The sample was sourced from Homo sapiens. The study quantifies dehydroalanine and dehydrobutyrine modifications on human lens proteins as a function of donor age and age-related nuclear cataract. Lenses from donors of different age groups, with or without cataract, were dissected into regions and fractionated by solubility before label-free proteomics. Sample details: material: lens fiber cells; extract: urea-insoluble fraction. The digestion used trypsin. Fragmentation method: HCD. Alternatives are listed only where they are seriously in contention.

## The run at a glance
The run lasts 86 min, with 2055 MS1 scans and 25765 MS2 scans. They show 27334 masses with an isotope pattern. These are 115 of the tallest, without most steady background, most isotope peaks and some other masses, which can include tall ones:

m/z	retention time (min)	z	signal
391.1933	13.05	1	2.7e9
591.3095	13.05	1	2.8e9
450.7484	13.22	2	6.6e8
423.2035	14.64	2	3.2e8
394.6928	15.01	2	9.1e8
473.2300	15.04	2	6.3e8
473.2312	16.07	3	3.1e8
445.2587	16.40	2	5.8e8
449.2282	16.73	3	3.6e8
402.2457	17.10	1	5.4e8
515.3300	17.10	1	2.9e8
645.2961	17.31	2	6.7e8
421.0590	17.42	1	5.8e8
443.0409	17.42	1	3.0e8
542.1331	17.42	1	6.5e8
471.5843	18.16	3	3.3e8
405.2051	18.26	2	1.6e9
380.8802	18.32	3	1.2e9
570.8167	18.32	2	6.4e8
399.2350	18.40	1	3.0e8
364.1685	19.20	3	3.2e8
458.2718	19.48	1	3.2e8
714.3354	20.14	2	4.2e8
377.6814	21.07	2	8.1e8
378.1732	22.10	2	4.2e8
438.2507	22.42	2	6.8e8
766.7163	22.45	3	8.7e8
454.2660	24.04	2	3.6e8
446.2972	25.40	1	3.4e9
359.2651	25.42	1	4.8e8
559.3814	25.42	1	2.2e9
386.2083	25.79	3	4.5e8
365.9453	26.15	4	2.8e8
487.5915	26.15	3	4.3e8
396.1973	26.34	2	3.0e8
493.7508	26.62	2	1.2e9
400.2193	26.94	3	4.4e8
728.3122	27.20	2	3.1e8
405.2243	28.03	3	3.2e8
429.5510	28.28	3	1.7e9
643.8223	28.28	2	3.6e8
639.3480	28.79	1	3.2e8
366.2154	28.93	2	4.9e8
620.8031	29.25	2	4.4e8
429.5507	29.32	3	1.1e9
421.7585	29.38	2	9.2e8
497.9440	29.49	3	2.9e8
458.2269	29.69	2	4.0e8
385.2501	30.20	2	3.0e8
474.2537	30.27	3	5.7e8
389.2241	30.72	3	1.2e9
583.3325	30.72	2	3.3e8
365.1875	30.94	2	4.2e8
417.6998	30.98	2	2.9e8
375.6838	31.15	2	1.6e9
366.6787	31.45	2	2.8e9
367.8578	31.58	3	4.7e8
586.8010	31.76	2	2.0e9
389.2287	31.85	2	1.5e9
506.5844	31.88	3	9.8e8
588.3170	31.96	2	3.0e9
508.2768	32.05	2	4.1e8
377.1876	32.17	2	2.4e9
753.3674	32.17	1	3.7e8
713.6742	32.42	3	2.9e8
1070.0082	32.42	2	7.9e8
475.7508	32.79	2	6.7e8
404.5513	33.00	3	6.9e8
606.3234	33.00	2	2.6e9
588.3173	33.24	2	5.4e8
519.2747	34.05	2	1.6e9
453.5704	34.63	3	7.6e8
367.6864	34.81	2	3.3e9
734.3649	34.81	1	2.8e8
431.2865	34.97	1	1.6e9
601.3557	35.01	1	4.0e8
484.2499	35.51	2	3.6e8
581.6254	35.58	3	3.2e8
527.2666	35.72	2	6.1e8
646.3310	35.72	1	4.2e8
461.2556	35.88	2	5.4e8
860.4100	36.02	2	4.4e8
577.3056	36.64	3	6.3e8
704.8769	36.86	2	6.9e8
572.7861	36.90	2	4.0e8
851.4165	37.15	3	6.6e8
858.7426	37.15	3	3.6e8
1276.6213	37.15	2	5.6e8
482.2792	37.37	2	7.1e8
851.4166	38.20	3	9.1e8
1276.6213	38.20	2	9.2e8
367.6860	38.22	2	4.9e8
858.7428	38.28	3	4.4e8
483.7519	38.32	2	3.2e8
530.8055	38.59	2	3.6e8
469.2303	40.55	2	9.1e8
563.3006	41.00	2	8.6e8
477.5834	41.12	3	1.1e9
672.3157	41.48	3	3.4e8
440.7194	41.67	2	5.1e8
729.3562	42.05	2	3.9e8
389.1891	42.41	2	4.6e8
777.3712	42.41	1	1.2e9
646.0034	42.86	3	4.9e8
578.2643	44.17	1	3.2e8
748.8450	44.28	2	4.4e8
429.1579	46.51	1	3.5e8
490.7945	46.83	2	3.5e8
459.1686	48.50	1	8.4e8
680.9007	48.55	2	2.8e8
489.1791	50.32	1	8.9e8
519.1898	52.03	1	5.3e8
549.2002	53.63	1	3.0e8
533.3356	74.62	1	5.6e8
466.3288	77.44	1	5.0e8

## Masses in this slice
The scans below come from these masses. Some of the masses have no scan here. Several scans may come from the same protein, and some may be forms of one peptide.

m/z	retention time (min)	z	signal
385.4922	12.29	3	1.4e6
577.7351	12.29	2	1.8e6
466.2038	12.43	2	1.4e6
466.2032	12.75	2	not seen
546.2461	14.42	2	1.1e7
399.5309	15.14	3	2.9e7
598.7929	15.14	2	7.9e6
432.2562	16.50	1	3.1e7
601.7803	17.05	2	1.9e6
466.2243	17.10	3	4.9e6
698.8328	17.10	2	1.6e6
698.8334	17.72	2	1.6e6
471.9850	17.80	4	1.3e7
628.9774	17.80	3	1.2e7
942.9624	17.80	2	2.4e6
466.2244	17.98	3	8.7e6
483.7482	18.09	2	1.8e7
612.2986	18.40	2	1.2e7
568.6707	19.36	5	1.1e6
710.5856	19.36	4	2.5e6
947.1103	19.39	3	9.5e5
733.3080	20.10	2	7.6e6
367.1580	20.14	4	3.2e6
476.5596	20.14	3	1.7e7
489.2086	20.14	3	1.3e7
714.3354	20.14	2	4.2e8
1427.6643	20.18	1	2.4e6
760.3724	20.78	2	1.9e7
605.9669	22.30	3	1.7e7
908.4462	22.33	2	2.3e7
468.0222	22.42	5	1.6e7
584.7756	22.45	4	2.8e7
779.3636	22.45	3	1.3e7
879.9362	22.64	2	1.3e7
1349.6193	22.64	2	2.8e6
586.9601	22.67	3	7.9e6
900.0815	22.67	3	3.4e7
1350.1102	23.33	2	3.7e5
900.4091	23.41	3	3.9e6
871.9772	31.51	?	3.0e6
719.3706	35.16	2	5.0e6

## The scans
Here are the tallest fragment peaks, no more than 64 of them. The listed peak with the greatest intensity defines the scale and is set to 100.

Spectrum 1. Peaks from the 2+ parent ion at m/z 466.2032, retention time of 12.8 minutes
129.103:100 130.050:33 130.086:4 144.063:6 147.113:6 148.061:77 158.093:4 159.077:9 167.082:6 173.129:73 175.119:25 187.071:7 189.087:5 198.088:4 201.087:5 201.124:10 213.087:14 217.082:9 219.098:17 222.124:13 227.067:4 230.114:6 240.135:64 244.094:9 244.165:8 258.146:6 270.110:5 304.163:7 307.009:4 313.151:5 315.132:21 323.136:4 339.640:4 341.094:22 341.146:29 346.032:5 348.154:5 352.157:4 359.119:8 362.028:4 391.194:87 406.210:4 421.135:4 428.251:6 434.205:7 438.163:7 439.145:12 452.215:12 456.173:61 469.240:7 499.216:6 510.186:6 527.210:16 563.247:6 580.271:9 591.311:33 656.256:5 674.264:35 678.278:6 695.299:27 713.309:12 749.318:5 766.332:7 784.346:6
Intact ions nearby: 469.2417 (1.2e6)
Likeliest peptide: EKPDQDAE [low, 40%]; else anything else [low, 60%]
From: Brain acid soluble protein 1 (BASP1, P80723), if the peptide is right
Matched peaks:
148.061  y1
219.098  y2
674.264  y6
258.146  b2
713.309  b6
784.346  b7
130.050  y1-H2O
201.087  y2-H2O
656.256  y6-H2O
240.135  b2-H2O
452.215  b4-H2O
580.271  b5-H2O
695.299  b6-H2O
348.154  b6-H2O(2+)
766.332  b7-H2O
315.132  internal QDA
341.146  internal PDQ
359.119  internal DQD
456.173  internal PDQD
469.240  internal KPDQ
527.210  internal PDQDA

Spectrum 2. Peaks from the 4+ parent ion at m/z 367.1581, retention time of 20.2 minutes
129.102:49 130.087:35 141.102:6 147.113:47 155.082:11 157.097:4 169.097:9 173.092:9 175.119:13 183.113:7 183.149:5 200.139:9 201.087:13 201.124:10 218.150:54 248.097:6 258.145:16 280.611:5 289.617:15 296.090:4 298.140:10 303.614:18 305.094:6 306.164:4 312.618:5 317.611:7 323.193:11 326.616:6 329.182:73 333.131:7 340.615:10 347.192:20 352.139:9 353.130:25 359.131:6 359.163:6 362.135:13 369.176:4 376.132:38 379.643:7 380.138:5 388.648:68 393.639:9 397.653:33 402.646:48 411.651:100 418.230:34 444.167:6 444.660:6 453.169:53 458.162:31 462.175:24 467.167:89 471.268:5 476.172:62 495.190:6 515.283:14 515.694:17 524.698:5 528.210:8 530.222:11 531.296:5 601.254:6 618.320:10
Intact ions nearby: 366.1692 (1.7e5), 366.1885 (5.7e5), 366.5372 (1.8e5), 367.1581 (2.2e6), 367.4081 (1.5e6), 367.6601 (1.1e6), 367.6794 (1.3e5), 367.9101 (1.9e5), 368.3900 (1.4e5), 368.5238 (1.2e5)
Likeliest peptide: ESEPQAAAEPAEAK + a calcium ion in place of two protons (+37.947 Da) (site open) [low, 40%]; else anything else [low, 60%]
From: Brain acid soluble protein 1 (BASP1, P80723), if the peptide is right
Matched peaks:
147.113  y1
218.150  y2
347.192  y3
418.230  y4
515.283  y5
258.145  y5(2+)
129.102  y1-H2O
130.087  y1-NH3
200.139  y2-H2O
201.124  y2-NH3
329.182  y3-H2O
298.140  internal AEP
369.176  internal AAEP

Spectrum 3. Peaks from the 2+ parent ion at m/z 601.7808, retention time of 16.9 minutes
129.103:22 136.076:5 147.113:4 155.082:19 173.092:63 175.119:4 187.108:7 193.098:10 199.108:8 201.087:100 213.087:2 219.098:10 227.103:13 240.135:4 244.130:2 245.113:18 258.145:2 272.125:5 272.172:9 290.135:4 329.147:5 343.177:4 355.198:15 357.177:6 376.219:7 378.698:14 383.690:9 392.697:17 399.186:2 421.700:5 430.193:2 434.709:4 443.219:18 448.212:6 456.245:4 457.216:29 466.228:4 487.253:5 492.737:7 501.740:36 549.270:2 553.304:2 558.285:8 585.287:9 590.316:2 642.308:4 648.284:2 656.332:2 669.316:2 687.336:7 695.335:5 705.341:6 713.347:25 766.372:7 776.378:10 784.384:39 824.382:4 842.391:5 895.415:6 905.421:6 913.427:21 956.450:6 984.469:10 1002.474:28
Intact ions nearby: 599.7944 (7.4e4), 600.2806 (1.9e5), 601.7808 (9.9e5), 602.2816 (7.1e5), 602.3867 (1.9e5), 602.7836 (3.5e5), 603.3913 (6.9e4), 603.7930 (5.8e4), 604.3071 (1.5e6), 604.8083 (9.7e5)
Likeliest peptide: AEPEKTEGAAEA [fairly high, 90%]; else AEPEKTGEAAEA [very low, 10%]
The order of two neighbouring residues is in doubt.
From: Brain acid soluble protein 1 (BASP1, P80723)
Matched peaks (top candidate):
219.098  y2
290.135  y3
648.284  y7
776.378  y8
905.421  y9
1002.474  y10
501.740  y10(2+)
201.087  b2
656.332  b6
842.391  b8
421.700  b8(2+)
913.427  b9
457.216  b9(2+)
984.469  b10
492.737  b10(2+)
272.125  y3-H2O
824.382  b8-H2O
895.415  b9-H2O
448.212  b9-H2O(2+)
173.092  a2
199.108  internal EP-CO
227.103  internal EP
240.135  internal EK-H2O
258.145  internal EK
329.147  internal EGAA
355.198  internal PEK
456.245  internal PEKT
585.287  internal PEKTE
642.308  internal PEKTEG

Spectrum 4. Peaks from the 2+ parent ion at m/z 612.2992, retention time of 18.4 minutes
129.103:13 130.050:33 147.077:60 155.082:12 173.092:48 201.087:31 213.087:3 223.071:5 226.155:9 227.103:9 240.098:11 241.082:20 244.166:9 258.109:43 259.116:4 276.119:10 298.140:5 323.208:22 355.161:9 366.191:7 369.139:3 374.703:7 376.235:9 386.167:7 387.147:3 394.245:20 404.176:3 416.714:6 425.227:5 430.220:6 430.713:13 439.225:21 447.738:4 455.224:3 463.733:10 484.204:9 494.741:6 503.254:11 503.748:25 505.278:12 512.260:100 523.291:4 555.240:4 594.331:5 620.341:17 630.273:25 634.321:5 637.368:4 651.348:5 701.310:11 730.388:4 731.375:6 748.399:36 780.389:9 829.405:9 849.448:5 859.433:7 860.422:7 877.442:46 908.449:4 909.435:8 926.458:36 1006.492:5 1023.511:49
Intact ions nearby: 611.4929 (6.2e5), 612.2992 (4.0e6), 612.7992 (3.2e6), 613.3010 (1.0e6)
Likeliest peptide: AEPPKAPEQEQ [high, 99%]
From: Brain acid soluble protein 1 (BASP1, P80723)
Matched peaks:
147.077  y1
276.119  y2
404.176  y3
630.273  y5
701.310  y6
829.405  y7
926.458  y8
463.733  y8(2+)
1023.511  y9
512.260  y9(2+)
201.087  b2
298.140  b3
523.291  b5
594.331  b6
130.050  y1-NH3
258.109  y2-H2O
386.167  y3-H2O
387.147  y3-NH3
908.449  y8-H2O
909.435  y8-NH3
455.224  y8-NH3(2+)
1006.492  y9-NH3
503.254  y9-H2O(2+)
503.748  y9-NH3(2+)
505.278  b5-H2O
173.092  a2
226.155  internal PK
227.103  internal EP
323.208  internal PPK
355.161  internal PEQ
394.245  internal PPKA
484.204  internal PEQE
620.341  internal PPKAPE
651.348  internal PKAPEQ

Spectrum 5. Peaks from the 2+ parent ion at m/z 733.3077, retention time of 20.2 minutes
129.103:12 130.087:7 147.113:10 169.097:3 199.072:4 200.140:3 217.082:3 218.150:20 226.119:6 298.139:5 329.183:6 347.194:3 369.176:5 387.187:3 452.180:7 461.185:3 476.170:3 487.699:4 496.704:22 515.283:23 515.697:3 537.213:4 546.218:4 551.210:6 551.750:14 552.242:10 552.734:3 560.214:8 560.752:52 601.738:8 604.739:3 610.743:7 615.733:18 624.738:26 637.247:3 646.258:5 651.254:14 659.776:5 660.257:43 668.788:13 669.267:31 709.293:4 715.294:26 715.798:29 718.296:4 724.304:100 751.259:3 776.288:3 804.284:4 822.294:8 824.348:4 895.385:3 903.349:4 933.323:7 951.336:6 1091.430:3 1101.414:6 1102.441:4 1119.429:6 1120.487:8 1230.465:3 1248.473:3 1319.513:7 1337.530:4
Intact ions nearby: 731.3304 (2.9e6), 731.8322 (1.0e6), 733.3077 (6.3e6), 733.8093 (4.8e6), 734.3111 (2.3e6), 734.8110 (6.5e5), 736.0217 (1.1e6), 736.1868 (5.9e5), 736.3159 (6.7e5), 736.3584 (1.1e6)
Likeliest peptide: not identified

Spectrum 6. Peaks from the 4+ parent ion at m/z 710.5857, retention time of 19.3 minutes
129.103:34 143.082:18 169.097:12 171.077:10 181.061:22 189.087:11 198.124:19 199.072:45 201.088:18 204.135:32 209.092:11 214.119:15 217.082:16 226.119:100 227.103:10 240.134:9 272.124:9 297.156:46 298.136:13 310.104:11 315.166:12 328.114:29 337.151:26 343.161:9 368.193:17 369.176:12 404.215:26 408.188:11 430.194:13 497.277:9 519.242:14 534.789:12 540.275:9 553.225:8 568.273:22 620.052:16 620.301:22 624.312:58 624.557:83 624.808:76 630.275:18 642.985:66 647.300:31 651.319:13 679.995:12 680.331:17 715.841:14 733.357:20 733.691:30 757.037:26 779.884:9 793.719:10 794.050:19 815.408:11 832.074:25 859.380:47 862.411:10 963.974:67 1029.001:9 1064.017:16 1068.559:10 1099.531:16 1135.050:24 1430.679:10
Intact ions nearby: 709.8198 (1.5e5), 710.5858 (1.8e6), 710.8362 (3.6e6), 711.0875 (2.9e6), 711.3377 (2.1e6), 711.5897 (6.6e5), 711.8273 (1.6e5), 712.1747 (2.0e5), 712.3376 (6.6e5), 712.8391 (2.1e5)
Likeliest peptide: ESEPQAAAEPAEAKEGKEKPDQDAEGK [high, 99%]
From: Brain acid soluble protein 1 (BASP1, P80723)
Matched peaks:
204.135  y2
404.215  y4
519.242  y5
647.300  y6
859.380  y8
430.194  y8(2+)
651.319  y12(2+)
1430.679  y13
715.841  y13(2+)
779.884  y14(2+)
815.408  y15(2+)
963.974  y18(2+)
642.985  y18(3+)
1064.017  y20(2+)
1099.531  y21(2+)
733.357  y21(3+)
1135.050  y22(2+)
757.037  y22(3+)
832.074  y24(3+)
217.082  b2
862.411  b17(2+)
129.103  y1-H2O
315.166  y3-H2O
630.275  y6-NH3
199.072  b2-H2O
328.114  b3-H2O
553.225  b5-H2O
189.087  a2
143.082  internal AA
169.097  internal PA
198.124  internal PQ-CO
201.088  internal AE
209.092  internal EP-H2O
214.119  internal AAA
226.119  internal PQ
227.103  internal EP
272.124  internal AAE
297.156  internal PQA
343.161  internal AAAE
368.193  internal PQAA
369.176  internal AAEP
568.273  internal PQAAAE
733.691  y21(3+) iso1

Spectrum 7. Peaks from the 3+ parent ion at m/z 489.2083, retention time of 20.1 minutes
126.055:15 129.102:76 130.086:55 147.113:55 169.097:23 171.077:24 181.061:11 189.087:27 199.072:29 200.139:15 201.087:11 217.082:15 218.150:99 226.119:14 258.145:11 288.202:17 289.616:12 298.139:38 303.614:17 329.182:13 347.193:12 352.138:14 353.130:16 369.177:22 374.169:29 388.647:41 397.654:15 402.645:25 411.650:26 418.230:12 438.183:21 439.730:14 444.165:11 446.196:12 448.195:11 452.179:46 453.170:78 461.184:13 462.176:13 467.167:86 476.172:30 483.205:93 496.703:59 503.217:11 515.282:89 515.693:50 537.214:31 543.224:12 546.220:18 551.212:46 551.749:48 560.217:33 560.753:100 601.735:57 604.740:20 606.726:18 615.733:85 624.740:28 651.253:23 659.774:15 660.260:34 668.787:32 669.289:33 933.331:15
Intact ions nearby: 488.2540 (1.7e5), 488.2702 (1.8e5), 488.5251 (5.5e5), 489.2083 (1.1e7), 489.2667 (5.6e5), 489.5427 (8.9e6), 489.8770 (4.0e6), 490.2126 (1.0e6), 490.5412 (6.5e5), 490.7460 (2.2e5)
Likeliest peptide: no peptide assigned

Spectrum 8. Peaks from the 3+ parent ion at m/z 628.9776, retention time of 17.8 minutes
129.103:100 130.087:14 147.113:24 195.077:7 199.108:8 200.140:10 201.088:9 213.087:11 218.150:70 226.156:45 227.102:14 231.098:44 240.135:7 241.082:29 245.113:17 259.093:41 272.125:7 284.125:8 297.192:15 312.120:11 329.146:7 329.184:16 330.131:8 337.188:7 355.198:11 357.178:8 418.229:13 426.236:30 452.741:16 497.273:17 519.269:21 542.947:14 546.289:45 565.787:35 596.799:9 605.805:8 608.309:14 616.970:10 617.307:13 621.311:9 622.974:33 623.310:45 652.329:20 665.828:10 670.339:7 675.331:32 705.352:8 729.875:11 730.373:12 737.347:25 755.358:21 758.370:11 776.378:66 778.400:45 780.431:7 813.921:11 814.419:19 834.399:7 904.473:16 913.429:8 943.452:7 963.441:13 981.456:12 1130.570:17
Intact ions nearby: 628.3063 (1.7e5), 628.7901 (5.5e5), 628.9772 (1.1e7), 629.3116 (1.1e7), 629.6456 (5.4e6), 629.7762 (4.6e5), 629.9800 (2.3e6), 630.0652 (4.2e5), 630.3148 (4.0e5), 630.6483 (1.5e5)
Likeliest peptide: EEAPKAEPEKTEGAAEAK [high, 99%]
From: Brain acid soluble protein 1 (BASP1, P80723)
Matched peaks:
147.113  y1
218.150  y2
418.229  y4
546.289  y6
675.331  y7
776.378  y8
904.473  y9
452.741  y9(2+)
1130.570  y11
565.787  y11(2+)
665.828  y13(2+)
729.875  y14(2+)
778.400  y15(2+)
519.269  y15(3+)
813.921  y16(2+)
542.947  y16(3+)
259.093  b2
330.131  b3
755.358  b7
981.456  b9
605.805  b11(2+)
834.399  b16(2+)
129.103  y1-H2O
130.087  y1-NH3
200.140  y2-H2O
329.184  y3-H2O
758.370  y8-H2O
621.311  y12-H2O(2+)
241.082  b2-H2O
312.120  b3-H2O
608.309  b6-H2O
737.347  b7-H2O
963.441  b9-H2O
596.799  b11-H2O(2+)
231.098  a2
622.974  prec-H2O(3+)
199.108  internal EP-CO
201.088  internal EA
226.156  internal PK
227.102  internal EP
272.125  internal AAE
297.192  internal APK
329.146  internal EGAA
337.188  internal PEK-H2O
355.198  internal PEK
426.236  internal EAPK
652.329  internal PKAEPE
623.310  prec-H2O(3+) iso1
730.373  y14(2+) iso1
814.419  y16(2+) iso1

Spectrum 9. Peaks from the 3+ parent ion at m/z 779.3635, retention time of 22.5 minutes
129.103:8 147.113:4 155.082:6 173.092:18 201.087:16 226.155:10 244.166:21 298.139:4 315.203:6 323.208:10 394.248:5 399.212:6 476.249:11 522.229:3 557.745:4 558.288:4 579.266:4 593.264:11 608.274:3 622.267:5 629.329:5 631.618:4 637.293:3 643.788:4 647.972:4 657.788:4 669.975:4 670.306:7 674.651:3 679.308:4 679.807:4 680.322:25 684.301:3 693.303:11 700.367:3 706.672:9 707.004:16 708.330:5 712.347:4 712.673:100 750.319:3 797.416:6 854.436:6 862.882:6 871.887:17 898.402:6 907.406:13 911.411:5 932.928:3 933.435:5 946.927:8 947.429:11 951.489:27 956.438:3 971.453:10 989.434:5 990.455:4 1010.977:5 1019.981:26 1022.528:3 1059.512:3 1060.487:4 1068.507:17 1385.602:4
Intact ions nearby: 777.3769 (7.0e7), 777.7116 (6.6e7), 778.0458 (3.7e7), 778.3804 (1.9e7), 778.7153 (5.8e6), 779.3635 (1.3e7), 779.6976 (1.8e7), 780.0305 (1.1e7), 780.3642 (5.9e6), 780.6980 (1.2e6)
Against scan 4, the neutral mass is about 1112.48 Da heavier. Shared peaks include scan 4's b2 and b3. Shifted by that mass, divided by the ion's charge: that scan's y8(2+) to 1019.981 (y21(2+) here), y9(2+) to 1068.507 (y22(2+) here).
Likeliest peptide: AEPPKAPEQEQAAPGPAAGGEAPK, carrying a calcium ion in place of two protons (+37.947 Da) at an undetermined site [fairly high, 90%]
From: Brain acid soluble protein 1 (BASP1, P80723)
Matched peaks:
147.113  y1
244.166  y2
315.203  y3
558.288  y6
629.329  y7
700.367  y8
797.416  y9
399.212  y9(2+)
854.436  y10
951.489  y11
476.249  y11(2+)
1022.528  y12
871.887  y18(2+)
907.406  y19(2+)
971.453  y20(2+)
1019.981  y21(2+)
680.322  y21(3+)
1068.507  y22(2+)
712.673  y22(3+)
201.087  b2
298.139  b3
622.267  b11(2+)
657.788  b12(2+)
1385.602  b13
693.303  b13(2+)
946.927  b20(2+)
129.103  y1-H2O
226.155  y2-H2O
750.319  y16-NH3(2+)
862.882  y18-H2O(2+)
898.402  y19-H2O(2+)
1010.977  y21-H2O(2+)
684.301  b13-H2O(2+)
173.092  a2
155.082  internal PG
323.208  internal PPK
394.248  internal PPKA
947.429  b20(2+) iso1

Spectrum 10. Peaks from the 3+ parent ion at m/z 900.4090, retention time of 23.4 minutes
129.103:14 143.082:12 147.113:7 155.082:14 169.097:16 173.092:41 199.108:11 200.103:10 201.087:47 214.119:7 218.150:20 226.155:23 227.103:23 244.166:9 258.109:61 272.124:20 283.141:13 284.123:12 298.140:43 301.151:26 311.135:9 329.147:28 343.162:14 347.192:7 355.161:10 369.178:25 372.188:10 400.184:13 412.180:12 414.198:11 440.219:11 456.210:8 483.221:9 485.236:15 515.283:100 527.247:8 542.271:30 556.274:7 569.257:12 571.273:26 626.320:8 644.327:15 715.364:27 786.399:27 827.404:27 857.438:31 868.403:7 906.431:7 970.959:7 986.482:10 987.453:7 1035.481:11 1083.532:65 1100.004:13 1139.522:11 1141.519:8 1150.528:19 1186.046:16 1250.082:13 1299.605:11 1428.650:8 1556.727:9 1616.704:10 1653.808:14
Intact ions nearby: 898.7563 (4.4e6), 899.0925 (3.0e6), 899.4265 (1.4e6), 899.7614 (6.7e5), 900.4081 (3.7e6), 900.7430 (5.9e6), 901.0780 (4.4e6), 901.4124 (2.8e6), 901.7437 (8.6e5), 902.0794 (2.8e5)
Likeliest peptide: AEGAATEEEGTPKESEPQ[Deamidated]AAAEPAEAK [high, 99%]
From: Brain acid soluble protein 1 (BASP1, P80723)
Matched peaks:
147.113  y1
218.150  y2
347.192  y3
515.283  y5
644.327  y6
715.364  y7
786.399  y8
857.438  y9
986.482  y10
1083.532  y11
542.271  y11(2+)
1299.605  y13
1428.650  y14
1653.808  y16
827.404  y16(2+)
906.431  y18(2+)
970.959  y19(2+)
1035.481  y20(2+)
1100.004  y21(2+)
1150.528  y22(2+)
1186.046  y23(2+)
1250.082  y25(2+)
201.087  b2
258.109  b3
329.147  b4
400.184  b5
1616.704  b16
129.103  y1-H2O
626.320  y6-H2O
485.236  y10-NH3(2+)
311.135  b4-H2O
483.221  b6-H2O
173.092  a2
301.151  a4
372.188  a5
143.082  internal AA
169.097  internal PA
199.108  internal TP
200.103  internal GAA
214.119  internal AAA
226.155  internal PK
227.103  internal EP
272.124  internal Q[Deamidated]AA
298.140  internal PQ[Deamidated]A
343.162  internal Q[Deamidated]AAA
369.178  internal PQ[Deamidated]AA
569.257  internal PQ[Deamidated]AAAE
571.273  internal PKESE

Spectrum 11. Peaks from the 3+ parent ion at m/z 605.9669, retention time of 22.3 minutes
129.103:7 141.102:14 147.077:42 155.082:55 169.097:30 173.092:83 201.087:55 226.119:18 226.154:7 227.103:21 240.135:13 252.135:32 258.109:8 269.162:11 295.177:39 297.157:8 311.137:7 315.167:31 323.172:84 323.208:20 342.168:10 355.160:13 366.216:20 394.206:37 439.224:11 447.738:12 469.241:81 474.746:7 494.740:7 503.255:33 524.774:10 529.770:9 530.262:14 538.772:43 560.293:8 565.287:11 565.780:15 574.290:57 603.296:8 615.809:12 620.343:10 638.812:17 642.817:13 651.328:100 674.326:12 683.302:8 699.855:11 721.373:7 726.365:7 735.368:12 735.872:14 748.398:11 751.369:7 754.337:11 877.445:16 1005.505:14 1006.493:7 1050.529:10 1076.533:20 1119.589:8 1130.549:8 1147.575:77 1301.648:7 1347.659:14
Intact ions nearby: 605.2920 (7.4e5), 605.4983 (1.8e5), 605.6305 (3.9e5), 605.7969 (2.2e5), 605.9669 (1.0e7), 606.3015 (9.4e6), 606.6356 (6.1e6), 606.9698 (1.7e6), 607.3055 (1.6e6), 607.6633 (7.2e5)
Likeliest peptide: AEPPKAPEQEQAAPGPAAG [fairly high, 90%]
From: Brain acid soluble protein 1 (BASP1, P80723)
Matched peaks:
147.077  y2
315.167  y4
469.241  y6
201.087  b2
474.746  b9(2+)
603.296  b11(2+)
638.812  b12(2+)
1347.659  b13
674.326  b13(2+)
751.369  b15(2+)
297.157  y4-H2O
530.262  b10-H2O(2+)
173.092  a2
226.119  internal APG
240.135  internal AAP
252.135  internal PGP
323.172  internal APGP
323.208  internal PPK
355.160  internal PEQ
620.343  internal PPKAPE
683.302  internal PEQEQA

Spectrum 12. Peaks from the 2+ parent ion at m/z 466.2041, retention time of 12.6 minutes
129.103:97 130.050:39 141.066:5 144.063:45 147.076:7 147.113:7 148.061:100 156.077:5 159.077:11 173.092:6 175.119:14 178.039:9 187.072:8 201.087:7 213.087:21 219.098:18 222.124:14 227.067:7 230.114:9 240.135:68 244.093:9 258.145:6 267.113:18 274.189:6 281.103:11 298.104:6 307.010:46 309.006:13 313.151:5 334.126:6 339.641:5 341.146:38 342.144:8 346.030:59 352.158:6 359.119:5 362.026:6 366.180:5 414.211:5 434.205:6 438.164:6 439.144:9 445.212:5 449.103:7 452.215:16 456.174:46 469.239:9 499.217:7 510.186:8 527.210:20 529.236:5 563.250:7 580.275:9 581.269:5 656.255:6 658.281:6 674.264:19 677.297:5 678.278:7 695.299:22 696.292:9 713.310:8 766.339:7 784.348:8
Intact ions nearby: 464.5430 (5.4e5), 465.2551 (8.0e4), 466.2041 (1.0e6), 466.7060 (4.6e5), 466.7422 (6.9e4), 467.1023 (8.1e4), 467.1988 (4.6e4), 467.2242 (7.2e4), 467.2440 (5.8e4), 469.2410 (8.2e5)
Likeliest peptide: EKPDQDAE [fairly high, 95%]
From: Brain acid soluble protein 1 (BASP1, P80723)
Matched peaks:
148.061  y1
219.098  y2
334.126  y3
674.264  y6
258.145  b2
713.310  b6
784.348  b7
130.050  y1-H2O
201.087  y2-H2O
656.255  y6-H2O
240.135  b2-H2O
452.215  b4-H2O
580.275  b5-H2O
695.299  b6-H2O
696.292  b6-NH3
766.339  b7-H2O
341.146  internal PDQ
359.119  internal DQD
456.174  internal PDQD
469.239  internal KPDQ
527.210  internal PDQDA

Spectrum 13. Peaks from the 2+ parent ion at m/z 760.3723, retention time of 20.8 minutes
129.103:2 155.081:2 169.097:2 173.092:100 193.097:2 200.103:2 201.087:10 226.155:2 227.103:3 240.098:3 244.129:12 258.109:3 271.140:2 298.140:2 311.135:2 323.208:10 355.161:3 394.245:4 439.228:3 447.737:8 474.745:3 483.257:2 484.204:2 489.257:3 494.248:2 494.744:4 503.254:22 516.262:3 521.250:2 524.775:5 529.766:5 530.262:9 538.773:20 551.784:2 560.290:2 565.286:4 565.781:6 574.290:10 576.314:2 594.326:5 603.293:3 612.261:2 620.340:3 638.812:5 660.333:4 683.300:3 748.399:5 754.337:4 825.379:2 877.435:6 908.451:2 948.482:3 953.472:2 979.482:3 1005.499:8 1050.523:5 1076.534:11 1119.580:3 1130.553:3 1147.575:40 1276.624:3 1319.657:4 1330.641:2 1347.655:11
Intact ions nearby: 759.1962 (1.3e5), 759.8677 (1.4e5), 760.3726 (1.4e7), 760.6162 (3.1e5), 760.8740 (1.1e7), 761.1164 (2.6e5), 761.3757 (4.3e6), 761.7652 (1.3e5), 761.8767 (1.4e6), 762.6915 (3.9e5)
Relative to scan 4, the neutral mass is about 296.15 Da heavier. Recurring here: that scan's b2, b3 and b6. Shifted by that mass, divided by the ion's charge: that scan's y9 to 1319.657 (y13 here), y9(2+) to 660.333 (y13(2+) here).
Likeliest peptide: AEPPKAPEQEQAAPG [medium, 80%]; else AEPPKAPEQQEAAPG [very low, 20%]
The order of two neighbouring residues is in doubt.
From: Brain acid soluble protein 1 (BASP1, P80723), if the peptide is right
Matched peaks (top candidate):
173.092  y2
244.129  y3
1319.657  y13
660.333  y13(2+)
201.087  b2
298.140  b3
594.326  b6
948.482  b9
474.745  b9(2+)
603.293  b11(2+)
1276.624  b12
638.812  b12(2+)
1347.655  b13
155.081  y2-H2O
683.300  y7-NH3
576.314  b6-H2O
530.262  b10-H2O(2+)
1330.641  b13-NH3
169.097  internal AP
200.103  internal QA
226.155  internal PK
227.103  internal EP
240.098  internal EQ-H2O
258.109  internal EQ
271.140  internal QAA
323.208  internal PPK
355.161  internal PEQ
394.245  internal PPKA
484.204  internal PEQE
612.261  internal PEQEQ
620.340  internal PPKAPE

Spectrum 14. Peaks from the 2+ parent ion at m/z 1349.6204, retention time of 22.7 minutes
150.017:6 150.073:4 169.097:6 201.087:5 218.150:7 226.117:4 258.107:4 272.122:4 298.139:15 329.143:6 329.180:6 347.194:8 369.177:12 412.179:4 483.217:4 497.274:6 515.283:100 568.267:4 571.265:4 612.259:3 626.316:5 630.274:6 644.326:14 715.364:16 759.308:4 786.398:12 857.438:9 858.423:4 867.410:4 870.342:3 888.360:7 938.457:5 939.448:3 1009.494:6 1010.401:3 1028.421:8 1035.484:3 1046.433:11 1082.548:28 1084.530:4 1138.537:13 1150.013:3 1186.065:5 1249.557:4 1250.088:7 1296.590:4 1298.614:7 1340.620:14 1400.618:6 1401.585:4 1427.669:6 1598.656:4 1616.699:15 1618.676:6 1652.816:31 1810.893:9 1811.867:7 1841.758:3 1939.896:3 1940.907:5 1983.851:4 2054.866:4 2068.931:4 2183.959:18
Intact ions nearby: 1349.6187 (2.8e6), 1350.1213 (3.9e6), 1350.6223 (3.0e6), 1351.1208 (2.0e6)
Against scan 10, the neutral mass is about 0.98 Da lighter. The peaks in common include that scan's b16, y2, y3, y5, y6, y7, y8 and y9. Shifted by that mass: that scan's y11 to 1082.548, y13 to 1298.614, y14 to 1427.669, y16 to 1652.816.
Likeliest peptide: AEGAATEEEGTPKESEPQAAAEPAEAK [high, 99%]
From: Brain acid soluble protein 1 (BASP1, P80723)
Matched peaks:
218.150  y2
347.194  y3
515.283  y5
644.326  y6
715.364  y7
786.398  y8
857.438  y9
1082.548  y11
1298.614  y13
1427.669  y14
1652.816  y16
1810.893  y18
201.087  b2
258.107  b3
329.143  b4
630.274  b7
759.308  b8
888.360  b9
1046.433  b11
1400.618  b14
1616.699  b16
1983.851  b20
2183.959  b22
329.180  y3-H2O
497.274  y5-H2O
626.316  y6-H2O
483.217  b6-H2O
612.259  b7-H2O
870.342  b9-H2O
1028.421  b11-H2O
1340.620  prec-H2O(2+)
169.097  internal PA
226.117  internal PQ
272.122  internal AAE
298.139  internal AEP
369.177  internal AAEP

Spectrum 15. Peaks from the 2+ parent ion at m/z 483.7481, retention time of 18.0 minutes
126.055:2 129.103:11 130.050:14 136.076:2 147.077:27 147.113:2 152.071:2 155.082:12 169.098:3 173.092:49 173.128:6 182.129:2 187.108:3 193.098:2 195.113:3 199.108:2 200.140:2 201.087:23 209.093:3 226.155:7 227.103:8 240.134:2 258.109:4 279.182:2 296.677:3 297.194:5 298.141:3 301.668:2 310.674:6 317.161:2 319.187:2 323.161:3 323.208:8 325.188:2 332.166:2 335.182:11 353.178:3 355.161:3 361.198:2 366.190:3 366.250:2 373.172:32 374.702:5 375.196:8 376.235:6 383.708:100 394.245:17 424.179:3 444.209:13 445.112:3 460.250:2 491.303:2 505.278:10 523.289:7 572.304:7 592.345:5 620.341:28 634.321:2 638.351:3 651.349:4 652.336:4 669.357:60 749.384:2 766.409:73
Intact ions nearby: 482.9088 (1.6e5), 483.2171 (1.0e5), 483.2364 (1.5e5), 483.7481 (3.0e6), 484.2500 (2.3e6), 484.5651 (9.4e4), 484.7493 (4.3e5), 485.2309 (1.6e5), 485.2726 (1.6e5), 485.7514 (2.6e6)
Relative to scan 4, the neutral mass is about 257.10 Da lighter. The peaks in common include that scan's b2, b3, b5 and y1. Moved by the same mass, divided by the ion's charge: that scan's y5 to 373.172 (y3 here), y6 to 444.209 (y4 here), y7 to 572.304 (y5 here), y8 to 669.357 (y6 here), y8(2+) to 335.182 (y6(2+) here).
Likeliest peptide: AEPPKAPEQ [high, 99%]
From: Brain acid soluble protein 1 (BASP1, P80723)
Matched peaks:
147.077  y1
373.172  y3
444.209  y4
572.304  y5
669.357  y6
335.182  y6(2+)
766.409  y7
383.708  y7(2+)
201.087  b2
298.141  b3
523.289  b5
130.050  y1-NH3
258.109  y2-H2O
355.161  y3-H2O
651.349  y6-H2O
652.336  y6-NH3
749.384  y7-NH3
374.702  y7-H2O(2+)
375.196  y7-NH3(2+)
505.278  b5-H2O
173.092  a2
169.098  internal AP
195.113  internal PP
199.108  internal EP-CO
200.140  internal KA
209.093  internal EP-H2O
226.155  internal PK
227.103  internal EP
297.194  internal PKA
323.208  internal PPK
394.245  internal PPKA
620.341  internal PPKAPE

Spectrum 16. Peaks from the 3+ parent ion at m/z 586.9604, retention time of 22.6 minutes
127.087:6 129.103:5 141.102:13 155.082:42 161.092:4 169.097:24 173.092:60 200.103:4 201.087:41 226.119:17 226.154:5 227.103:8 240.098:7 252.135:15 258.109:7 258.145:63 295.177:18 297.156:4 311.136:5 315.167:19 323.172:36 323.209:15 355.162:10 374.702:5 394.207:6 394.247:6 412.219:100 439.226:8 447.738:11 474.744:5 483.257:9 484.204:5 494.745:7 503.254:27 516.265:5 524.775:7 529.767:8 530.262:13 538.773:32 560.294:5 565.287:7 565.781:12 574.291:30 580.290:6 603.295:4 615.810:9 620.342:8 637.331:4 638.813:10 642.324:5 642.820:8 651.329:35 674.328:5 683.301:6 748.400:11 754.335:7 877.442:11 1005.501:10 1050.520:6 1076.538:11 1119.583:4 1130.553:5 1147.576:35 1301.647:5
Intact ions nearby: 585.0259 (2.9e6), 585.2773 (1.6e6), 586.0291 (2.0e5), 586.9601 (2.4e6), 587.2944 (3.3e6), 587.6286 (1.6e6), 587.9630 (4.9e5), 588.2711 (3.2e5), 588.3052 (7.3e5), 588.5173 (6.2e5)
Relative to scan 11, the neutral mass is about 57.02 Da lighter. Recurring here: scan 11's b2, b9(2+), b11(2+), b12(2+) and b13(2+). Shifted by that mass: that scan's y4 to 258.145 (y3 here), y6 to 412.219 (y5 here).
Likeliest peptide: AEPPKAPEQEQAAPGPAA [fairly high, 85%]; else anything else [very low, 15%]
From: Brain acid soluble protein 1 (BASP1, P80723)
Matched peaks:
161.092  y2
258.145  y3
315.167  y4
412.219  y5
483.257  y6
201.087  b2
474.744  b9(2+)
603.295  b11(2+)
638.813  b12(2+)
674.328  b13(2+)
297.156  y4-H2O
530.262  b10-H2O(2+)
173.092  a2
226.119  internal APG
252.135  internal PGP
323.172  internal APGP
323.209  internal PPK
355.162  internal PEQ
394.247  internal PPKA
484.204  internal PEQE
620.342  internal PPKAPE
683.301  internal PEQEQA

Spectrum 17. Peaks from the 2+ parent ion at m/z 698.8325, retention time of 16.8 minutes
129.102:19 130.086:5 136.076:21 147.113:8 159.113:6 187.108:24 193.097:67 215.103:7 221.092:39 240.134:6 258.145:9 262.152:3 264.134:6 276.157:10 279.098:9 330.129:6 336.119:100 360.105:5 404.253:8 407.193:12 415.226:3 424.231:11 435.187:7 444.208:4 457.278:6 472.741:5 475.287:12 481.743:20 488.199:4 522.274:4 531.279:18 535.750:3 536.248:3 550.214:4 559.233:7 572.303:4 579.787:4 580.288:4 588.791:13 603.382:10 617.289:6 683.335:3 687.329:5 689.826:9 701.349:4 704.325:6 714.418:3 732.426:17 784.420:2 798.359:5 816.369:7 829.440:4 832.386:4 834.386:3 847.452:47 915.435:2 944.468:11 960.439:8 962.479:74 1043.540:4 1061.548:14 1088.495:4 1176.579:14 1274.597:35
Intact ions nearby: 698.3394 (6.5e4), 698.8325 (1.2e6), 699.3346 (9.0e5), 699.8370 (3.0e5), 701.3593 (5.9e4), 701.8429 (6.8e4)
Likeliest peptide: GYN[Deamidated]VN[Deamidated]DEKAKEK [high, 99%]
From: Brain acid soluble protein 1 (BASP1, P80723)
Matched peaks:
147.113  y1
276.157  y2
404.253  y3
475.287  y4
603.382  y5
732.426  y6
847.452  y7
424.231  y7(2+)
962.479  y8
481.743  y8(2+)
1061.548  y9
531.279  y9(2+)
1176.579  y10
588.791  y10(2+)
221.092  b2
336.119  b3
435.187  b4
550.214  b5
129.102  y1-H2O
130.086  y1-NH3
258.145  y2-H2O
457.278  y4-H2O
714.418  y6-H2O
829.440  y7-H2O
415.226  y7-H2O(2+)
944.468  y8-H2O
472.741  y8-H2O(2+)
1043.540  y9-H2O
522.274  y9-H2O(2+)
579.787  y10-H2O(2+)
193.097  a2
407.193  a4
689.826  prec-H2O(2+)
187.108  internal N[Deamidated]V-CO
215.103  internal N[Deamidated]V
279.098  internal YN[Deamidated]
330.129  internal N[Deamidated]VN[Deamidated]
360.105  internal N[Deamidated]DE
444.208  internal DEKA
488.199  internal N[Deamidated]DEK
136.076  imm(Y)
580.288  y10-H2O(2+) iso1

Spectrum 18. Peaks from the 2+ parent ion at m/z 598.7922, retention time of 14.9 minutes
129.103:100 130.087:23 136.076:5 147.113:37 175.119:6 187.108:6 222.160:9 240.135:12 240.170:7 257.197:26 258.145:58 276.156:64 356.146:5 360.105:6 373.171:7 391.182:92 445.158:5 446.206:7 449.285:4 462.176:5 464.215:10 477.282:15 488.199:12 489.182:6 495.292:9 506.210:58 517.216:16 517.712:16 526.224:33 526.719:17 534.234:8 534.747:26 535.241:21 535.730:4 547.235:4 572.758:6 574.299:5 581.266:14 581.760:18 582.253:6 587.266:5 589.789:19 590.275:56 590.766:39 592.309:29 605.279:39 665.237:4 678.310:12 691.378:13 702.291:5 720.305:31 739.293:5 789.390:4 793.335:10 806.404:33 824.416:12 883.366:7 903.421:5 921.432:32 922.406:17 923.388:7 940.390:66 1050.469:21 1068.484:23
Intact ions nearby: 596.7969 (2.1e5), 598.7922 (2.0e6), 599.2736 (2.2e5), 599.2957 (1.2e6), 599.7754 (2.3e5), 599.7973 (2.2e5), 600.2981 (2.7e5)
Likeliest peptide: KKGYN[Deamidated]VN[Deamidated]DEK [high, 99%]
From: Brain acid soluble protein 1 (BASP1, P80723)
Matched peaks:
147.113  y1
276.156  y2
391.182  y3
506.210  y4
605.279  y5
720.305  y6
883.366  y7
940.390  y8
1068.484  y9
534.747  y9(2+)
257.197  b2
477.282  b4
592.309  b5
691.378  b6
806.404  b7
921.432  b8
1050.469  b9
129.103  y1-H2O
130.087  y1-NH3
258.145  y2-H2O
373.171  y3-H2O
488.199  y4-H2O
489.182  y4-NH3
587.266  y5-H2O
702.291  y6-H2O
240.170  b2-NH3
574.299  b5-H2O
903.421  b8-H2O
449.285  a4
589.789  prec-H2O(2+)
590.275  prec-NH3(2+)
360.105  internal N[Deamidated]DE
445.158  internal N[Deamidated]VN[Deamidated]D
464.215  internal KGYN[Deamidated]
136.076  imm(Y)

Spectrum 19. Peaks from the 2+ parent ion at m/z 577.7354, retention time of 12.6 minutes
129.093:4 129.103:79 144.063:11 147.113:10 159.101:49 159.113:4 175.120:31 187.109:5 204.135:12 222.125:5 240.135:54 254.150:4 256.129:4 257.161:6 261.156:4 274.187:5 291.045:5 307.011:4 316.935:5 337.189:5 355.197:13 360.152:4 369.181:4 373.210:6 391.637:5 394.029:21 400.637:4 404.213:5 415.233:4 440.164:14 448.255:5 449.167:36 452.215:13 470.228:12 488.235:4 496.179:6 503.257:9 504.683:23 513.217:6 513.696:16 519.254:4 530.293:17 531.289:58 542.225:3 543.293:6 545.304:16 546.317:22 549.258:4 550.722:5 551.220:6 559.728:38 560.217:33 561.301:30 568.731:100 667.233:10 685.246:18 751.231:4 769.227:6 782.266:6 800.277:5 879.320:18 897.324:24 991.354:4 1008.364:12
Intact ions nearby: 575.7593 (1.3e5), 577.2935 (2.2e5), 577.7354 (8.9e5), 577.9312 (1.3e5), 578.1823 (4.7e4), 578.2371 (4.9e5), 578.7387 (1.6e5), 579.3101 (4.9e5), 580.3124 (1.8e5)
Likeliest peptide: EKPDQDAEGK plus a calcium ion in place of two protons (+37.947 Da), site not determined [fairly high, 90%]
From: Brain acid soluble protein 1 (BASP1, P80723)
Matched peaks:
147.113  y1
204.135  y2
404.213  y4
685.246  y6
800.277  y7
400.637  y7(2+)
897.324  y8
449.167  y8(2+)
513.217  y9(2+)
355.197  b3
470.228  b4
1008.364  b9
504.683  b9(2+)
129.103  y1-H2O
187.109  y2-NH3
667.233  y6-H2O
782.266  y7-H2O
391.637  y7-H2O(2+)
879.320  y8-H2O
440.164  y8-H2O(2+)
240.135  b2-H2O
337.189  b3-H2O
452.215  b4-H2O
496.179  b9-NH3(2+)
568.731  prec-H2O(2+)

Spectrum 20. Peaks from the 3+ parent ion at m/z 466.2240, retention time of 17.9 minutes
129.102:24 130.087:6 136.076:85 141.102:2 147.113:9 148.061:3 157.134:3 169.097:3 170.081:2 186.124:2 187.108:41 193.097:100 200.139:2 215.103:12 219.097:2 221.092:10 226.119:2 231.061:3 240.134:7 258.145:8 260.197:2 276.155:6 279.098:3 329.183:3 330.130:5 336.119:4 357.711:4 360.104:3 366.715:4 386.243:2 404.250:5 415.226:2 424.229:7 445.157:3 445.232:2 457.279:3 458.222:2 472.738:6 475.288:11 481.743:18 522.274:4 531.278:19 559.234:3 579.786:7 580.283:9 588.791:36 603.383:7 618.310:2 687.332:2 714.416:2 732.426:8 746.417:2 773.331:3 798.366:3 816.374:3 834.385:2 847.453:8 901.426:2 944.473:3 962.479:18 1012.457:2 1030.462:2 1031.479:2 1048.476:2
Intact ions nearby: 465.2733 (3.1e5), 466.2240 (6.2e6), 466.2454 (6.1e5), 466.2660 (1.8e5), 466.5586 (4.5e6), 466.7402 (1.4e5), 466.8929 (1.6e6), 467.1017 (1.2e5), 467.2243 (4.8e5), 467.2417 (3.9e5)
Same neutral mass as scan 17, at another charge. Recurring here: scan 17's y5, y6, y7, y7(2+), y8, y8(2+), y9(2+) and y10(2+).
Likeliest peptide: GYN[Deamidated]VN[Deamidated]DEKAKEK [high, 99%]
From: Brain acid soluble protein 1 (BASP1, P80723)
Matched peaks:
147.113  y1
276.155  y2
404.250  y3
475.288  y4
603.383  y5
732.426  y6
366.715  y6(2+)
847.453  y7
424.229  y7(2+)
962.479  y8
481.743  y8(2+)
531.278  y9(2+)
588.791  y10(2+)
221.092  b2
336.119  b3
129.102  y1-H2O
130.087  y1-NH3
258.145  y2-H2O
386.243  y3-H2O
457.279  y4-H2O
714.416  y6-H2O
357.711  y6-H2O(2+)
415.226  y7-H2O(2+)
944.473  y8-H2O
472.738  y8-H2O(2+)
522.274  y9-H2O(2+)
579.786  y10-H2O(2+)
580.283  y10-NH3(2+)
193.097  a2
187.108  internal N[Deamidated]V-CO
200.139  internal KA
215.103  internal N[Deamidated]V
231.061  internal N[Deamidated]D
279.098  internal YN[Deamidated]
329.183  internal EKA
330.130  internal N[Deamidated]VN[Deamidated]
360.104  internal N[Deamidated]DE
445.157  internal N[Deamidated]VN[Deamidated]D
136.076  imm(Y)

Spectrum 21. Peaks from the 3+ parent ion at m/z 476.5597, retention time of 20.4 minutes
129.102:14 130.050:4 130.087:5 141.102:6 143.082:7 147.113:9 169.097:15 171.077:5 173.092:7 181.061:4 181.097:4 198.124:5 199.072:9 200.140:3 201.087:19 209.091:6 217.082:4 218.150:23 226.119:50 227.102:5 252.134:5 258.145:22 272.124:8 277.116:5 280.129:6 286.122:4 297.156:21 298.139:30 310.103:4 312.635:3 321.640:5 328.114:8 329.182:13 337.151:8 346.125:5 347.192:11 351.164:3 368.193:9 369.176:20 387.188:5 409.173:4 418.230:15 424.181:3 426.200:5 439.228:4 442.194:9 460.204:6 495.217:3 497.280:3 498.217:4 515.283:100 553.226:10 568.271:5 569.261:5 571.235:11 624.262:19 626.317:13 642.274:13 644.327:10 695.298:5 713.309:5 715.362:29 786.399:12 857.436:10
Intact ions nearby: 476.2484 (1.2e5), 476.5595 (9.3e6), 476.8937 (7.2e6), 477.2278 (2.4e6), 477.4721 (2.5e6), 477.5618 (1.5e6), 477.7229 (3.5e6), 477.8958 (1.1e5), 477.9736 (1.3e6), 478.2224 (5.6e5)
Compared with scan 14, this peptide measures about 1270.57 Da lighter. Shared peaks include scan 14's y2, y3, y5, y6, y7, y8 and y9. Moved by the same mass: that scan's b16 to 346.125 (b3 here).
Likeliest peptide: ESEPQAAAEPAEAK [high, 99%]
From: Brain acid soluble protein 1 (BASP1, P80723)
Matched peaks:
147.113  y1
218.150  y2
347.192  y3
418.230  y4
515.283  y5
258.145  y5(2+)
644.327  y6
715.362  y7
786.399  y8
857.436  y9
217.082  b2
346.125  b3
571.235  b5
642.274  b6
713.309  b7
129.102  y1-H2O
130.087  y1-NH3
200.140  y2-H2O
329.182  y3-H2O
626.317  y6-H2O
199.072  b2-H2O
328.114  b3-H2O
553.226  b5-H2O
624.262  b6-H2O
695.298  b7-H2O
141.102  internal PA-CO
143.082  internal AA
169.097  internal PA
173.092  internal AE-CO
198.124  internal PQ-CO
201.087  internal AE
209.091  internal EP-H2O
226.119  internal PQ
227.102  internal EP
272.124  internal AAE
280.129  internal AEP-H2O
297.156  internal PQA
298.139  internal AEP
368.193  internal PQAA
369.176  internal AAEP
426.200  internal EPQA
439.228  internal PQAAA
442.194  internal SEPQ
568.271  internal PQAAAE

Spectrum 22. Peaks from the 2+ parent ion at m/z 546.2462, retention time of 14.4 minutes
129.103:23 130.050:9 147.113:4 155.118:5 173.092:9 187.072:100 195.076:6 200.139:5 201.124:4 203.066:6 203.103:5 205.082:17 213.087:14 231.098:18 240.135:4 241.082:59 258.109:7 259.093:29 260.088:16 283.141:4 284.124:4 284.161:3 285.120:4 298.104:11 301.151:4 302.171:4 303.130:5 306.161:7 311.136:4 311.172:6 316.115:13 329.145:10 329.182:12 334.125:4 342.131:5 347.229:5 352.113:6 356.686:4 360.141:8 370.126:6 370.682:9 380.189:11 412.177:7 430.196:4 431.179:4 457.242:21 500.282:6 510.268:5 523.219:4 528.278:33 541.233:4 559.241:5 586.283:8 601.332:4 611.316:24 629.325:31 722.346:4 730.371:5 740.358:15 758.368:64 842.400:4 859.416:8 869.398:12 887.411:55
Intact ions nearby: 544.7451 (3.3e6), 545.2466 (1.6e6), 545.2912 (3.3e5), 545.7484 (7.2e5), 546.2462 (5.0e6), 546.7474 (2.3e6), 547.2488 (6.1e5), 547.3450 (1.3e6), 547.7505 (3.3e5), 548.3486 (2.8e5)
Likeliest peptide: KAEGAATEEEG [high, 99%]
From: Brain acid soluble protein 1 (BASP1, P80723)
Matched peaks:
205.082  y2
334.125  y3
200.139  b2
329.182  b3
457.242  b5
528.278  b6
629.325  b7
758.368  b8
887.411  b9
187.072  y2-H2O
316.115  y3-H2O
311.172  b3-H2O
510.268  b6-H2O
611.316  b7-H2O
306.161  b7-H2O(2+)
740.358  b8-H2O
370.682  b8-H2O(2+)
869.398  b9-H2O
500.282  a6
601.332  a7
730.371  a8
859.416  a9
173.092  internal AT
203.103  internal TE-CO
213.087  internal TE-H2O
231.098  internal TE
241.082  internal EE-H2O
258.109  internal AEG
259.093  internal EE
301.151  internal GAAT
329.145  internal AEGA
342.131  internal TEE-H2O
360.141  internal TEE
431.179  internal ATEE

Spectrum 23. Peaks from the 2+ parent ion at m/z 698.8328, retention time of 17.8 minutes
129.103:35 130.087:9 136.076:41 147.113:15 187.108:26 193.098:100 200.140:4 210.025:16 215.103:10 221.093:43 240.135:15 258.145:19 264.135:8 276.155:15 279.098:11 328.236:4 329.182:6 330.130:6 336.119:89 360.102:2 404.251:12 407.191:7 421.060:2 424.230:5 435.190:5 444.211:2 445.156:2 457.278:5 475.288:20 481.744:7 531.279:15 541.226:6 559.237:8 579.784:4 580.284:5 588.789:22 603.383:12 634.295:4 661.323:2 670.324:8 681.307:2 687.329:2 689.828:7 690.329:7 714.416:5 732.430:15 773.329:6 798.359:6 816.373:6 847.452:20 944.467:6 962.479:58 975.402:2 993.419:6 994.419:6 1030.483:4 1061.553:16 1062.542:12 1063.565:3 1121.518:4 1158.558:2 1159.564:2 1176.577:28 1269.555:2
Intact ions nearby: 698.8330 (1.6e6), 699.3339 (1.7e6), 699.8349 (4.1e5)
Same precursor as scan 17. Shared peaks include that scan's y7, y7(2+), y8, y8(2+), y9, y9(2+), y10 and y10(2+).
Likeliest peptide: GYN[Deamidated]VN[Deamidated]DEKAKEK [high, 99%]
From: Brain acid soluble protein 1 (BASP1, P80723)
Matched peaks:
147.113  y1
276.155  y2
404.251  y3
475.288  y4
603.383  y5
732.430  y6
847.452  y7
424.230  y7(2+)
962.479  y8
481.744  y8(2+)
1061.553  y9
531.279  y9(2+)
1176.577  y10
588.789  y10(2+)
670.324  y11(2+)
221.093  b2
336.119  b3
435.190  b4
993.419  b9
1121.518  b10
129.103  y1-H2O
130.087  y1-NH3
258.145  y2-H2O
457.278  y4-H2O
714.416  y6-H2O
944.467  y8-H2O
1158.558  y10-H2O
579.784  y10-H2O(2+)
580.284  y10-NH3(2+)
661.323  y11-H2O(2+)
975.402  b9-H2O
193.098  a2
407.191  a4
689.828  prec-H2O(2+)
690.329  prec-NH3(2+)
187.108  internal N[Deamidated]V-CO
200.140  internal KA
215.103  internal N[Deamidated]V
279.098  internal YN[Deamidated]
328.236  internal KAK
329.182  internal EKA
330.130  internal N[Deamidated]VN[Deamidated]
360.102  internal N[Deamidated]DE
444.211  internal DEKA
445.156  internal N[Deamidated]VN[Deamidated]D
136.076  imm(Y)
994.419  b9 iso1
1159.564  y10-H2O iso1

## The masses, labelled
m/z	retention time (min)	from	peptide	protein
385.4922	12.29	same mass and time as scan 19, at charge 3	EKPDQDAEGK with a calcium ion in place of two protons (+37.947 Da); the site is not settled	BASP1
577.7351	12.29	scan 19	EKPDQDAEGK and a calcium ion in place of two protons (+37.947 Da), position not fixed by the fragments	BASP1
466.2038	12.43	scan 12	EKPDQDAE	BASP1
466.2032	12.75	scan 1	EKPDQDAE (only a guess)	BASP1, if the peptide is right
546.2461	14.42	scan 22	KAEGAATEEEG	BASP1
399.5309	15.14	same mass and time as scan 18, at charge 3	KKGYN[Deamidated]VN[Deamidated]DEK	BASP1
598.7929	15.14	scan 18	KKGYN[Deamidated]VN[Deamidated]DEK	BASP1
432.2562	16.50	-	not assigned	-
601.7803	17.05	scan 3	AEPEKTEGAAEA	BASP1
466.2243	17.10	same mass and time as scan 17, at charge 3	GYN[Deamidated]VN[Deamidated]DEKAKEK	BASP1
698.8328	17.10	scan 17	GYN[Deamidated]VN[Deamidated]DEKAKEK	BASP1
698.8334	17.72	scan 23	GYN[Deamidated]VN[Deamidated]DEKAKEK	BASP1
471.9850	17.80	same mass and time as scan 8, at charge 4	EEAPKAEPEKTEGAAEAK	BASP1
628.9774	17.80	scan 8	EEAPKAEPEKTEGAAEAK	BASP1
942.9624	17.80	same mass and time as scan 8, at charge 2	EEAPKAEPEKTEGAAEAK	BASP1
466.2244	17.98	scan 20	GYN[Deamidated]VN[Deamidated]DEKAKEK	BASP1
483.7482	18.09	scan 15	AEPPKAPEQ	BASP1
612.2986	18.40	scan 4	AEPPKAPEQEQ	BASP1
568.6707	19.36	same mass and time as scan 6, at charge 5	ESEPQAAAEPAEAKEGKEKPDQDAEGK	BASP1
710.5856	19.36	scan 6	ESEPQAAAEPAEAKEGKEKPDQDAEGK	BASP1
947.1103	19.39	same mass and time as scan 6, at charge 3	ESEPQAAAEPAEAKEGKEKPDQDAEGK	BASP1
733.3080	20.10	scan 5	not assigned	-
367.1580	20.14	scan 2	ESEPQAAAEPAEAK + a calcium ion in place of two protons (+37.947 Da) (site open) (only a guess)	BASP1, if the peptide is right
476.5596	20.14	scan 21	ESEPQAAAEPAEAK	BASP1
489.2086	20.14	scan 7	not assigned	-
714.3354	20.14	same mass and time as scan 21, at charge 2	ESEPQAAAEPAEAK	BASP1
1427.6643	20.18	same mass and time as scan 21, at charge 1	ESEPQAAAEPAEAK	BASP1
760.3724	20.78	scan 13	AEPPKAPEQEQAAPG (uncertain)	BASP1, if the peptide is right
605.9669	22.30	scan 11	AEPPKAPEQEQAAPGPAAG	BASP1
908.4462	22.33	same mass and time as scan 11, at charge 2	AEPPKAPEQEQAAPGPAAG	BASP1
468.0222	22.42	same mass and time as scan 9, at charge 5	AEPPKAPEQEQAAPGPAAGGEAPK plus a calcium ion in place of two protons (+37.947 Da), site not determined	BASP1
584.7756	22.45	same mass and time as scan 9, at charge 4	AEPPKAPEQEQAAPGPAAGGEAPK plus a calcium ion in place of two protons (+37.947 Da), site not determined	BASP1
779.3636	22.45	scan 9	AEPPKAPEQEQAAPGPAAGGEAPK plus a calcium ion in place of two protons (+37.947 Da), site not determined	BASP1
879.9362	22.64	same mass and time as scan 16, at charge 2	AEPPKAPEQEQAAPGPAA	BASP1
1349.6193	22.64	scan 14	AEGAATEEEGTPKESEPQAAAEPAEAK	BASP1
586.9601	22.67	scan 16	AEPPKAPEQEQAAPGPAA	BASP1
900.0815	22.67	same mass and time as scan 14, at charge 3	AEGAATEEEGTPKESEPQAAAEPAEAK	BASP1
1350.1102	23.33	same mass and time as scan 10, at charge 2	AEGAATEEEGTPKESEPQ[Deamidated]AAAEPAEAK	BASP1
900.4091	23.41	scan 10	AEGAATEEEGTPKESEPQ[Deamidated]AAAEPAEAK	BASP1
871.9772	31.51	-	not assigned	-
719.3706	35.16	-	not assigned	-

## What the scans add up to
- Scans 3, 4, 6, 8, 9, 10, 11, 12, 14, 15, 16, 17, 18, 19, 20, 21, 22 and 23: 15 peptides of Brain acid soluble protein 1 (BASP1, P80723). These scans cover residues 9-22, 25-65 and 80-121 of its 227 residues. Scans 1, 2 and 13 may belong here too.